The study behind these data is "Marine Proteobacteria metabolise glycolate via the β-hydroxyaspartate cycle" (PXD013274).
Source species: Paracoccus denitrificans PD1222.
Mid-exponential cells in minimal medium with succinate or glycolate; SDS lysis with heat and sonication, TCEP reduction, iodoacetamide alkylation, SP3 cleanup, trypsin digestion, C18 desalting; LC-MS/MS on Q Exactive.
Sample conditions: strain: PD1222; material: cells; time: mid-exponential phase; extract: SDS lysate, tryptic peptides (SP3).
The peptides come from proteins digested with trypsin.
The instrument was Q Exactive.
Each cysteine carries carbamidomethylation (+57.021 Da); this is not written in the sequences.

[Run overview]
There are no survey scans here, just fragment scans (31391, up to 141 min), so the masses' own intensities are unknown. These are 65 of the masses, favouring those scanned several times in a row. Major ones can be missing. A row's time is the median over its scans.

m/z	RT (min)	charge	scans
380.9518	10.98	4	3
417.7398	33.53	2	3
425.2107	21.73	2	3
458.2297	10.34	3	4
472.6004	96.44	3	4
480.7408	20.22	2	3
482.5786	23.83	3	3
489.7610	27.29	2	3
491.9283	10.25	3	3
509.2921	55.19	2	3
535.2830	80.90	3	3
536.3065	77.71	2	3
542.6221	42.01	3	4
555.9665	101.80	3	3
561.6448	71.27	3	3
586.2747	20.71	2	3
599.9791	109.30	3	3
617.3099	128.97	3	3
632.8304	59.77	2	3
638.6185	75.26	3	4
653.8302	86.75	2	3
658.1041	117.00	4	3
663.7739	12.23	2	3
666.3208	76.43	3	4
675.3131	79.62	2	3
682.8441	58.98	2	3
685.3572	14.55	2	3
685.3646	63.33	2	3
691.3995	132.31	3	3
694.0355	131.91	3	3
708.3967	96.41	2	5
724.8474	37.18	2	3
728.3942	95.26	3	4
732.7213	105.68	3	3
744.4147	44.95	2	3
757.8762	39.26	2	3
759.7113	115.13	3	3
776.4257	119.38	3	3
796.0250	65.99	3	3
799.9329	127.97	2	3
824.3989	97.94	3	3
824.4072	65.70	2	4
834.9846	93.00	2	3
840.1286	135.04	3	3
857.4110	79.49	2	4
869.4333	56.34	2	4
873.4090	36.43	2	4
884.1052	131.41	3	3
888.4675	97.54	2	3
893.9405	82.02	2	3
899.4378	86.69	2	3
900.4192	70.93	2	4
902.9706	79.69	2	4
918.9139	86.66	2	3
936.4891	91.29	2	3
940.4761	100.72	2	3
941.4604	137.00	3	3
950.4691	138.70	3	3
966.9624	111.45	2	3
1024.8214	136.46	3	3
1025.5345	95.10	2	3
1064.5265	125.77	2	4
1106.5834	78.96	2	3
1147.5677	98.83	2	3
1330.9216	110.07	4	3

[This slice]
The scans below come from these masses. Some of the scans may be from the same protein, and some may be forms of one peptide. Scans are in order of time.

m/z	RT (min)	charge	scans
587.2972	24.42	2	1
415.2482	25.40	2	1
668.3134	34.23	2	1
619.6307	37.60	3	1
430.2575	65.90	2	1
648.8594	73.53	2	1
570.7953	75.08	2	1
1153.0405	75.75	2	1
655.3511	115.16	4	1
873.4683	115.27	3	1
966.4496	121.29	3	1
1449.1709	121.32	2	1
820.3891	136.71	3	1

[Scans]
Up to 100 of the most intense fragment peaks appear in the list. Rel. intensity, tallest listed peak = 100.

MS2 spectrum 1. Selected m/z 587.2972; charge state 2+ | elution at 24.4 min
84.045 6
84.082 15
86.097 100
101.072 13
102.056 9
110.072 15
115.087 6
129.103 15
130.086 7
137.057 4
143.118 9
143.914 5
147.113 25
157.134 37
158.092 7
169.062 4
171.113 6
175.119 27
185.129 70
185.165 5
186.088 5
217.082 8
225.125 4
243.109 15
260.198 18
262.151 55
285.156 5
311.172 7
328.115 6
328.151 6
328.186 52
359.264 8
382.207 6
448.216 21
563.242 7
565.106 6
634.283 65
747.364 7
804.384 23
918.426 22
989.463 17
Plausible peptides:
1. LAANGIADADSR: 99%
Source protein: Glucose-6-phosphate 1-dehydrogenase (zwf, A1B3F0)
Peak assignments: {"86.097": "L/I immonium", "143.118": "GI-CO internal", "157.134": "a2+", "158.092": "y1-NH3+", "171.113": "GI internal", "175.119": "y1+", "185.129": "b2+", "186.088": "AN internal", "243.109": "ANG internal", "262.151": "y2+", "285.156": "NGI internal", "448.216": "y4+", "563.242": "y5+", "634.283": "y6+", "747.364": "y7+", "804.384": "y8+", "918.426": "y9+", "989.463": "y10+"}

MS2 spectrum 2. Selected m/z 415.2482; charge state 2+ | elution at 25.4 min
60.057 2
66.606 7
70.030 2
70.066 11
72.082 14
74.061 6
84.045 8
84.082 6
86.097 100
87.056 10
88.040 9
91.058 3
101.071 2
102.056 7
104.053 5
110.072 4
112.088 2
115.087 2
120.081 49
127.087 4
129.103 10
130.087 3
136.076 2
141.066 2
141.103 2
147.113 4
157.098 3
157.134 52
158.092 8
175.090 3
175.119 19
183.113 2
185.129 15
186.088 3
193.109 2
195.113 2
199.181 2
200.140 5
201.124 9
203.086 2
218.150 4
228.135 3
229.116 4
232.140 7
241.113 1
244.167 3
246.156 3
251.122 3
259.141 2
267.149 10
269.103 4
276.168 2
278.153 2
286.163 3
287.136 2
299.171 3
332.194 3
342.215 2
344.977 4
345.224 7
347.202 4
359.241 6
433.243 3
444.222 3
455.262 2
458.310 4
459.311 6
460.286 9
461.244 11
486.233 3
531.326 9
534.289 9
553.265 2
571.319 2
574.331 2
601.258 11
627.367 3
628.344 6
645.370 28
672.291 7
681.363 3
Plausible peptides:
1. ALNATLAR: 99%
Source protein: Glucose-6-phosphate 1-dehydrogenase (zwf, A1B3F0)
Peak assignments: {"74.061": "T immonium", "86.097": "L/I immonium", "87.056": "N immonium", "112.088": "R-NH3 immonium", "157.134": "a2+", "158.092": "y1-NH3+", "175.119": "y1+", "185.129": "b2+", "186.088": "NA internal", "200.140": "LN-CO internal", "228.135": "LN internal", "246.156": "y2+", "287.136": "NAT internal", "299.171": "b3+", "342.215": "y3-NH3+", "359.241": "y3+", "460.286": "y4+", "531.326": "y5+", "628.344": "y6-NH3+", "645.370": "y6+"}

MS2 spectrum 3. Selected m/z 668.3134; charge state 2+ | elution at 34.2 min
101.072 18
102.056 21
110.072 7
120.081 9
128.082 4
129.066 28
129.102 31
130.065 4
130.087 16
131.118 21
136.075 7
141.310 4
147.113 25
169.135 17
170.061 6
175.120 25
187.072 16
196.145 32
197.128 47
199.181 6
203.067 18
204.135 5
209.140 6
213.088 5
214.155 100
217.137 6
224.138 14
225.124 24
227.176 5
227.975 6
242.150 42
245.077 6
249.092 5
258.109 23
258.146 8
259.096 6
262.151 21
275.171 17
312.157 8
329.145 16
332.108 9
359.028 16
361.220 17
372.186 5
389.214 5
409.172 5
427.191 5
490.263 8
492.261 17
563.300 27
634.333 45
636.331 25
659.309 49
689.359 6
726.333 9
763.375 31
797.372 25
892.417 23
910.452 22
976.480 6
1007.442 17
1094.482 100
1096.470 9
Plausible peptides:
1. QISDEEAAMVSR: 99%
Source protein: Glucose-6-phosphate 1-dehydrogenase (zwf, A1B3F0)
Peak assignments: {"101.072": "a1+", "102.056": "E immonium", "175.120": "y1+", "203.067": "SD internal", "214.155": "a2+", "224.138": "b2-H2O+", "225.124": "b2-NH3+", "242.150": "b2+", "245.077": "DE internal", "262.151": "y2+", "312.157": "b3-NH3+", "332.108": "SDE internal", "361.220": "y3+", "492.261": "y4+", "563.300": "y5+", "634.333": "y6+", "659.309": "prec-H2O++", "763.375": "y7+", "892.417": "y8+", "1007.442": "y9+", "1094.482": "y10+"}

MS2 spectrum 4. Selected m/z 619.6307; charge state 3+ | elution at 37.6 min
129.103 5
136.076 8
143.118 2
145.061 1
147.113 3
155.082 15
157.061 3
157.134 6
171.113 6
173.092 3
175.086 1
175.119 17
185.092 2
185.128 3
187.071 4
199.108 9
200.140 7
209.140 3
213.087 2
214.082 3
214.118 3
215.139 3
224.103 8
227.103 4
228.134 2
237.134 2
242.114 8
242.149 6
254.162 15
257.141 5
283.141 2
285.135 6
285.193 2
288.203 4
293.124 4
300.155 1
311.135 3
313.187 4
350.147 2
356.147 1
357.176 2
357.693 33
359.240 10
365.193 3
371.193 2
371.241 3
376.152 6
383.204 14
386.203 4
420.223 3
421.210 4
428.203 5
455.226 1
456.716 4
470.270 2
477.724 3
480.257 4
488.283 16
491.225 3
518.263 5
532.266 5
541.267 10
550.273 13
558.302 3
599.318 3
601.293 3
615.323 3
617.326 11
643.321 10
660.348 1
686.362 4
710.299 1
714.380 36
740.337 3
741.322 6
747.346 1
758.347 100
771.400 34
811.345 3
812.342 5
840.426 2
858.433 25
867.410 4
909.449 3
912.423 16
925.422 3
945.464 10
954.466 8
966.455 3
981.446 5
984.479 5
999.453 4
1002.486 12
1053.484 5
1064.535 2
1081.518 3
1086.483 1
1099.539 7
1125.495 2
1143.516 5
Plausible peptides:
1. RPEPYDPGSSGPEEALR: 99%
Source protein: Glucose-6-phosphate 1-dehydrogenase (zwf, A1B3F0)
Peak assignments: {"136.076": "Y immonium", "145.061": "GS internal", "155.082": "PG internal", "157.134": "AL-CO internal", "175.119": "y1+", "185.092": "DP-CO internal", "185.128": "AL internal", "199.108": "PE-CO internal", "213.087": "DP internal", "224.103": "PGS-H2O internal", "227.103": "PE internal", "237.134": "b2-NH3+", "242.114": "PGS internal", "254.162": "b2+", "288.203": "y2+", "356.147": "PEE internal", "357.693": "y6++", "359.240": "y3+", "365.193": "b3-H2O+", "376.152": "PYD internal", "383.204": "b3+", "386.203": "y7++", "421.210": "y8-NH3++", "428.203": "b7++", "456.716": "b8++", "470.270": "y4-H2O+", "480.257": "b4+", "488.283": "y4+", "491.225": "b9-H2O++", "541.267": "y11-H2O++", "550.273": "y11++", "599.318": "y5-H2O+", "615.323": "a5+", "617.326": "y5+", "643.321": "b5+", "714.380": "y6+", "740.337": "b6-H2O+", "741.322": "b6-NH3+", "758.347": "b6+", "771.400": "y7+", "840.426": "y8-H2O+", "858.433": "y8+", "912.423": "b8+", "945.464": "y9+", "981.446": "b9-H2O+", "984.479": "y10-H2O+", "999.453": "b9+", "1002.486": "y10+", "1086.483": "b10+", "1099.539": "y11+", "1125.495": "b11-H2O+", "1143.516": "b11+"}

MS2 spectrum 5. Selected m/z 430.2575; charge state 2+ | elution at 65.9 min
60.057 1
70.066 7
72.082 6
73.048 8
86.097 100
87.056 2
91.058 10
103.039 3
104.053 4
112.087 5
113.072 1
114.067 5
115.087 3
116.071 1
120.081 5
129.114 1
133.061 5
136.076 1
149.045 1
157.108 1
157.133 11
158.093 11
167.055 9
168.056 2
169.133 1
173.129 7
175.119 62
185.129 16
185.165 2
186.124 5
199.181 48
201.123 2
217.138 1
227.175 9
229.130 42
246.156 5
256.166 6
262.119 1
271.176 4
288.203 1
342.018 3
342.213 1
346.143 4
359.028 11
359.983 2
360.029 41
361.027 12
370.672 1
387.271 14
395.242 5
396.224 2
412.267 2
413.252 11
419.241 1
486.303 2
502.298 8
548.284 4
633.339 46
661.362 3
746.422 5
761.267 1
Plausible peptides:
1. LIMDVIR: 99%
Source protein: Glucose-6-phosphate 1-dehydrogenase (zwf, A1B3F0)
Peak assignments: {"72.082": "V immonium", "86.097": "L/I immonium", "104.053": "M immonium", "112.087": "R-NH3 immonium", "129.114": "R immonium", "157.108": "y1-H2O+", "158.093": "y1-NH3+", "175.119": "y1+", "199.181": "a2+", "227.175": "b2+", "271.176": "y2-NH3+", "288.203": "y2+", "346.143": "MDV internal", "387.271": "y3+", "502.298": "y4+", "633.339": "y5+", "746.422": "y6+"}

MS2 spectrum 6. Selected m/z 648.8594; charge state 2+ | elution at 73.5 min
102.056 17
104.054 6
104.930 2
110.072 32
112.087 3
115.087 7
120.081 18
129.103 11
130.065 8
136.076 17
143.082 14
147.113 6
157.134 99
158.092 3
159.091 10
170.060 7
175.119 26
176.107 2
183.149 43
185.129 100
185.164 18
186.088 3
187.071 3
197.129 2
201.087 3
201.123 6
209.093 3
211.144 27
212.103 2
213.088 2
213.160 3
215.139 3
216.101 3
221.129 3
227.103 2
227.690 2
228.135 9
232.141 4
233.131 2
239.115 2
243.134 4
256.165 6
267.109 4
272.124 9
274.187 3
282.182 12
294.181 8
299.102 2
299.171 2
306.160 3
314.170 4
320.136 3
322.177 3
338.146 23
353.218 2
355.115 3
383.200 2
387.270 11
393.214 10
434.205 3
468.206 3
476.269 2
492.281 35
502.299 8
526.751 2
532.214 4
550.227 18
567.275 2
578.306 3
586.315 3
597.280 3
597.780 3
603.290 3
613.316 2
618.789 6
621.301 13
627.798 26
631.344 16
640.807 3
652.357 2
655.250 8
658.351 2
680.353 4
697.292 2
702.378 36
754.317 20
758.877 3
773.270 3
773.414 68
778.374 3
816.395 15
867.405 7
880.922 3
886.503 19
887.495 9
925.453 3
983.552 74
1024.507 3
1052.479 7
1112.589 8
Plausible peptides:
1. ALEPLAAEDIVR: 99%
Source protein: Glucose-6-phosphate 1-dehydrogenase (zwf, A1B3F0)
Peak assignments: {"102.056": "E immonium", "112.087": "R-NH3 immonium", "115.087": "AA-CO internal", "143.082": "AA internal", "157.134": "a2+", "158.092": "y1-NH3+", "175.119": "y1+", "183.149": "PL-CO internal", "185.129": "b2+", "185.164": "IV-CO internal", "201.087": "AE internal", "209.093": "EP-H2O internal", "211.144": "PL internal", "213.160": "IV internal", "215.139": "LE-CO internal", "227.103": "EP internal", "243.134": "LE internal", "256.165": "LAA internal", "272.124": "AAE internal", "274.187": "y2+", "282.182": "PLA internal", "314.170": "b3+", "353.218": "PLAA internal", "387.270": "y3+", "393.214": "b4-H2O+", "492.281": "y9++", "502.299": "y4+", "631.344": "y5+", "702.378": "y6+", "773.414": "y7+", "886.503": "y8+", "983.552": "y9+", "1112.589": "y10+"}

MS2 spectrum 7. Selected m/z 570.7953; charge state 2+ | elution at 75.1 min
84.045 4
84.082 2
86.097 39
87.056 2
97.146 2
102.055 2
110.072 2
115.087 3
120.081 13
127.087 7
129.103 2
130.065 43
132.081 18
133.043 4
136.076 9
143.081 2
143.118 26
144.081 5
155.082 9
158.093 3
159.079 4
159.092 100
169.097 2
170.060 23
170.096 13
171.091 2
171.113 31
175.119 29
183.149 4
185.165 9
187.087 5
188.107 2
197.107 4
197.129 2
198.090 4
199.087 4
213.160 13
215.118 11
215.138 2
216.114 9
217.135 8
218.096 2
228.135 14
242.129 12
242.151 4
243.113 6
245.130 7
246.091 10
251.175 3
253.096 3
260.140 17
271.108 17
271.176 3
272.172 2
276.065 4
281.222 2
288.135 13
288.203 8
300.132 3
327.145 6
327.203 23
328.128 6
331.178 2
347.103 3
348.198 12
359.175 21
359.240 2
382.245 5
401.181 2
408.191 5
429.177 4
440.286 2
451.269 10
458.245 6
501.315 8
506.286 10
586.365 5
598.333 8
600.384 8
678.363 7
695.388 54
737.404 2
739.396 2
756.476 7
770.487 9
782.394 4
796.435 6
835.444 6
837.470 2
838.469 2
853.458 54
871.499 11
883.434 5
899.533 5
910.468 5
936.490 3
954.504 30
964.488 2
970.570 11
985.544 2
Plausible peptides:
1. WTGTPFYLR: 99%
Source protein: Glucose-6-phosphate 1-dehydrogenase (zwf, A1B3F0)
Peak assignments: {"86.097": "L/I immonium", "120.081": "F immonium", "136.076": "Y immonium", "158.093": "y1-NH3+", "159.092": "W immonium", "175.119": "y1+", "217.135": "PF-CO internal", "245.130": "PF internal", "260.140": "a2+", "271.176": "y2-NH3+", "288.135": "b2+", "288.203": "y2+", "327.145": "b3-H2O+", "348.198": "y5++", "408.191": "PFY internal", "451.269": "y3+", "598.333": "y4+", "678.363": "y5-NH3+", "695.388": "y5+", "796.435": "y6+", "835.444": "y7-H2O+", "853.458": "y7+", "936.490": "y8-H2O+", "954.504": "y8+"}
Looks chimeric with: VAAEGLVGVAVR (2+, m/z 570.84): b2+ 171.113, b3+ 242.151, y5+ 501.315, y6+ 600.384, y8+ 770.487, y9+ 899.533, y10+ 970.570

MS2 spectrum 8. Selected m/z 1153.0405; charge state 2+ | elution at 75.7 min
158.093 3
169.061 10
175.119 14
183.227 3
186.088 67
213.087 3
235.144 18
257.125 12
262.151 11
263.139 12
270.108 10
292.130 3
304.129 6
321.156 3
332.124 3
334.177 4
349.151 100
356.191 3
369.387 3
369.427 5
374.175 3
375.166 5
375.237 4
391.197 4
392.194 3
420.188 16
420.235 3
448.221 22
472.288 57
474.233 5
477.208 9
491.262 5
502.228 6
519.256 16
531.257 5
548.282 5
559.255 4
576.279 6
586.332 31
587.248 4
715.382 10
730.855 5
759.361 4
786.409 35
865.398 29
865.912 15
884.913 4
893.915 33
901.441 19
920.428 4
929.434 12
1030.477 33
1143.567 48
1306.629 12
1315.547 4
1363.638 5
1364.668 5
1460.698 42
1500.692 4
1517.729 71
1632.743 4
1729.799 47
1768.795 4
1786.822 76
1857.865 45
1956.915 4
Plausible peptides:
1. GQYVAGPDGPGYLEDAENPLSR: 99%
Source protein: Glucose-6-phosphate 1-dehydrogenase (zwf, A1B3F0)
Peak assignments: {"158.093": "a2+", "169.061": "b2-NH3+", "175.119": "y1+", "186.088": "b2+", "213.087": "PD internal", "235.144": "YV-CO internal", "262.151": "y2+", "263.139": "YV internal", "270.108": "GPD internal", "292.130": "QY internal", "321.156": "a3+", "332.124": "b3-NH3+", "334.177": "YVA internal", "349.151": "b3+", "375.166": "GPGY internal", "375.237": "y3+", "391.197": "QYV internal", "448.221": "b4+", "472.288": "y4+", "491.262": "a5+", "502.228": "b5-NH3+", "519.256": "b5+", "548.282": "a6+", "559.255": "b6-NH3+", "576.279": "b6+", "586.332": "y5+", "587.248": "PDGPGY internal", "715.382": "y6+", "730.855": "y13++", "759.361": "y14++", "786.409": "y7+", "865.398": "y16++", "884.913": "y17-H2O++", "893.915": "y17++", "901.441": "y8+", "920.428": "y18-H2O++", "929.434": "y18++", "1030.477": "y9+", "1143.567": "y10+", "1306.629": "y11+", "1363.638": "y12+", "1460.698": "y13+", "1500.692": "y14-NH3+", "1517.729": "y14+", "1632.743": "y15+", "1729.799": "y16+", "1768.795": "y17-H2O+", "1786.822": "y17+", "1857.865": "y18+", "1956.915": "y19+"}

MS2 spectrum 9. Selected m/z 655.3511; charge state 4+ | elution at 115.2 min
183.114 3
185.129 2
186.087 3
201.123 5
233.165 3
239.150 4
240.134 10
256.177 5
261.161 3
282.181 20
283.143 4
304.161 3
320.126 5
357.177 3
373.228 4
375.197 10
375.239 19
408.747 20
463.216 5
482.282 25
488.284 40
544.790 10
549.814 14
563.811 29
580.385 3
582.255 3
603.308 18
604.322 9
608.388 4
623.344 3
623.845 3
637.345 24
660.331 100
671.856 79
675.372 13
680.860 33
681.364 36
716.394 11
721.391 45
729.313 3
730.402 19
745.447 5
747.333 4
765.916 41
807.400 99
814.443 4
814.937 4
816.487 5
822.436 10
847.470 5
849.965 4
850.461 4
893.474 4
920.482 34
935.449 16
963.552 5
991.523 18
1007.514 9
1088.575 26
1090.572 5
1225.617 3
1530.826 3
Plausible peptides:
1. VRPGVVHAFYFSVAPALFGDIAER: 99%
Source protein: Glucose-6-phosphate 1-dehydrogenase (zwf, A1B3F0)
Peak assignments: {"185.129": "AL internal", "233.165": "LF-CO internal", "239.150": "b2-NH3+", "240.134": "APA internal", "256.177": "b2+", "261.161": "LF internal", "282.181": "PAL internal", "304.161": "y2+", "320.126": "FGD internal", "357.177": "GDIA internal", "373.228": "b7++", "375.197": "y3+", "408.747": "b8++", "482.282": "b9++", "488.284": "y4+", "544.790": "y10++", "563.811": "b10++", "603.308": "y5+", "608.388": "b6+", "637.345": "b11++", "660.331": "y6+", "671.856": "b12-H2O++", "680.860": "b12++", "681.364": "b12++ isotope", "721.391": "b13-H2O++", "730.402": "b13++", "745.447": "b7+", "765.916": "b14++", "807.400": "y7+", "814.443": "b15++", "814.937": "b15++ isotope", "816.487": "b8+", "849.965": "b16++", "850.461": "b16++ isotope", "920.482": "y8+", "963.552": "b9+", "991.523": "y9+", "1088.575": "y10+", "1530.826": "b14+"}

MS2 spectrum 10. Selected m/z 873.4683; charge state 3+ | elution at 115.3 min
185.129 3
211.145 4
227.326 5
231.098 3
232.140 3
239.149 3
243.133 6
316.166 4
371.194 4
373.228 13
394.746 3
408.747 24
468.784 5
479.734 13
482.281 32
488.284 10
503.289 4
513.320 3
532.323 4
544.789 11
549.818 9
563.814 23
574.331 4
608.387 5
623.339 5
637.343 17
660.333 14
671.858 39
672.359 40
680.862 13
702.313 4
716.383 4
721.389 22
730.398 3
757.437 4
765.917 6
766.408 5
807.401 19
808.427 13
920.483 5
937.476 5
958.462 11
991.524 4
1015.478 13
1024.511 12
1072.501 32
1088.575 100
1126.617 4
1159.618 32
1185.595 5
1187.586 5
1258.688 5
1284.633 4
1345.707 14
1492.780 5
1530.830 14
Same neutral mass as scan 9, at another charge and at about the same time. Shared peaks include scan 9's b14++, y4+, y6+, y7+, y8+, y9+, y10+ and y10++.
Plausible peptides:
1. VRPGVVHAFYFSVAPALFGDIAER: 99%
Source protein: Glucose-6-phosphate 1-dehydrogenase (zwf, A1B3F0)
Peak assignments: {"185.129": "AL internal", "239.149": "b2-NH3+", "373.228": "b7++", "408.747": "b8++", "482.281": "b9++", "488.284": "y4+", "544.789": "y10++", "563.814": "b10++", "608.387": "b6+", "637.343": "b11++", "660.333": "y6+", "671.858": "b12-H2O++", "672.359": "b12-NH3++", "680.862": "b12++", "721.389": "b13-H2O++", "730.398": "b13++", "765.917": "b14++", "807.401": "y7+", "920.483": "y8+", "937.476": "y17++", "991.524": "y9+", "1088.575": "y10+", "1126.617": "b10+", "1159.618": "y11+", "1258.688": "y12+", "1345.707": "y13+", "1492.780": "y14+", "1530.830": "b14+"}

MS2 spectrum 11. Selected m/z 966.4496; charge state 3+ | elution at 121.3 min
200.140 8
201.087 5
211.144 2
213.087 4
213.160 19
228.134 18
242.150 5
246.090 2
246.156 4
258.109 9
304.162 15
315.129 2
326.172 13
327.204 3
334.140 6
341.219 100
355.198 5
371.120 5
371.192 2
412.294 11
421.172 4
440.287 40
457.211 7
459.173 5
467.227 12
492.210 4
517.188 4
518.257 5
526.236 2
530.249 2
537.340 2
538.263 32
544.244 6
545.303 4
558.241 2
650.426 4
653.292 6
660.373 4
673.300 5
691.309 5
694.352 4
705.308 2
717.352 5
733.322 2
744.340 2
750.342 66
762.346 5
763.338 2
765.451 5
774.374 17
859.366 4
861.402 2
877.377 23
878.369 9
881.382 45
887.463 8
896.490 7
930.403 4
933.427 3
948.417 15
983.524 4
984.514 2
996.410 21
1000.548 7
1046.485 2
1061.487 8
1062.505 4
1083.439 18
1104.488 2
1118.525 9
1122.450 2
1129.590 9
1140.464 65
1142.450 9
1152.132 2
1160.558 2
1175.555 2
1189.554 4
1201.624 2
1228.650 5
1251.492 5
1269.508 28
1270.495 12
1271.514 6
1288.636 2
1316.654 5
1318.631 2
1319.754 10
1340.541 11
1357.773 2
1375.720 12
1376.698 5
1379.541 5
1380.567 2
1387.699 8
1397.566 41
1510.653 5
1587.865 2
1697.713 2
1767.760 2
Plausible peptides:
1. LVQVPLDMSFADALGAEGSDMPDAYER: 99%
Source protein: Glucose-6-phosphate 1-dehydrogenase (zwf, A1B3F0)
Peak assignments: {"200.140": "VQ-CO internal", "201.087": "AE internal", "211.144": "PL internal", "213.087": "PD internal", "213.160": "b2+", "228.134": "VQ internal", "242.150": "ALG internal", "258.109": "ADA internal", "304.162": "y2+", "315.129": "GAEG internal", "326.172": "PLD internal", "327.204": "VQV internal", "334.140": "FAD internal", "341.219": "b3+", "371.192": "ADAL internal", "412.294": "a4+", "421.172": "SFAD internal", "440.287": "b4+", "457.211": "PLDM internal", "467.227": "y3+", "537.340": "b5+", "538.263": "y4+", "544.244": "PLDMS internal", "650.426": "b6+", "653.292": "y5+", "691.309": "PLDMSF internal", "733.322": "y6-NH3+", "750.342": "y6+", "765.451": "b7+", "881.382": "y7+", "896.490": "b8+", "983.524": "b9+", "996.410": "y8+", "1083.439": "y9+", "1122.450": "y10-H2O+", "1140.464": "y10+", "1201.624": "b11+", "1251.492": "y11-H2O+", "1269.508": "y11+", "1316.654": "b12+", "1340.541": "y12+", "1387.699": "b13+", "1397.566": "y13+", "1510.653": "y14+", "1767.760": "y17+"}

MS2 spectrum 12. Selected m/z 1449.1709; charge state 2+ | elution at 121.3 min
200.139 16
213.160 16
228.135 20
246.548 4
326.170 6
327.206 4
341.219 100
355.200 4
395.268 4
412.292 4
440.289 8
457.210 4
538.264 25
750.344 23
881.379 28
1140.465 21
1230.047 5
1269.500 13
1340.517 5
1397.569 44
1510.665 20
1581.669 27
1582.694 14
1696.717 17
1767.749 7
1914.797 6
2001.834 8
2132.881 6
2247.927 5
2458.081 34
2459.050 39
Same neutral mass as scan 11, in a different charge state and at about the same time. Recurring here: scan 11's y6+, y7+, y10+, y11+, y12+, y13+, y14+ and y17+.
Plausible peptides:
1. LVQVPLDMSFADALGAEGSDMPDAYER: 99%
Source protein: Glucose-6-phosphate 1-dehydrogenase (zwf, A1B3F0)
Peak assignments: {"200.139": "VQ-CO internal", "213.160": "b2+", "228.135": "VQ internal", "326.170": "PLD internal", "327.206": "VQV internal", "341.219": "b3+", "412.292": "a4+", "440.289": "b4+", "457.210": "PLDM internal", "538.264": "y4+", "750.344": "y6+", "881.379": "y7+", "1140.465": "y10+", "1269.500": "y11+", "1340.517": "y12+", "1397.569": "y13+", "1510.665": "y14+", "1581.669": "y15+", "1696.717": "y16+", "1767.749": "y17+", "1914.797": "y18+", "2001.834": "y19+", "2132.881": "y20+", "2247.927": "y21+", "2458.081": "y23+"}

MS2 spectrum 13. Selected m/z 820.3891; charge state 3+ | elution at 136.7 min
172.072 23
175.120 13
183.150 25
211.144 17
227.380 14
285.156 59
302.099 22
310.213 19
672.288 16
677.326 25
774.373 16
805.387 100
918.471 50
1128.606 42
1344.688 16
Plausible peptides:
1. GDEVEAAWAWTDPIIGAWEAGSK: 90%
Source protein: Glucose-6-phosphate 1-dehydrogenase (zwf, A1B3F0)
Peak assignments: {"183.150": "PI-CO internal", "211.144": "PI internal", "302.099": "b3+", "672.288": "b7+", "677.326": "y6+", "805.387": "y8+", "918.471": "y9+", "1128.606": "y11+", "1344.688": "y13+"}

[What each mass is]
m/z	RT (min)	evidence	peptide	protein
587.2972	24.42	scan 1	LAANGIADADSR	zwf
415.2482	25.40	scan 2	ALNATLAR	zwf
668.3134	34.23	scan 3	QISDEEAAMVSR	zwf
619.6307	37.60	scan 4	RPEPYDPGSSGPEEALR	zwf
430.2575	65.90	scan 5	LIMDVIR	zwf
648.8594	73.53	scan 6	ALEPLAAEDIVR	zwf
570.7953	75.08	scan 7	WTGTPFYLR	zwf
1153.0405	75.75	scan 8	GQYVAGPDGPGYLEDAENPLSR	zwf
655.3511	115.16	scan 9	VRPGVVHAFYFSVAPALFGDIAER	zwf
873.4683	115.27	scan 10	VRPGVVHAFYFSVAPALFGDIAER	zwf
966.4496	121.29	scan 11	LVQVPLDMSFADALGAEGSDMPDAYER	zwf
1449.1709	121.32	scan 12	LVQVPLDMSFADALGAEGSDMPDAYER	zwf
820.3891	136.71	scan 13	GDEVEAAWAWTDPIIGAWEAGSK	zwf

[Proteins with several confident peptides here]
- Scans 1, 2, 3, 4, 5, 6, 7, 8, 9, 10, 11, 12 and 13: 11 peptides of Glucose-6-phosphate 1-dehydrogenase (zwf, A1B3F0). These scans cover residues 10-21, 124-159, 175-182, 287-320, 336-344, 405-438 and 447-486 of its 500 residues.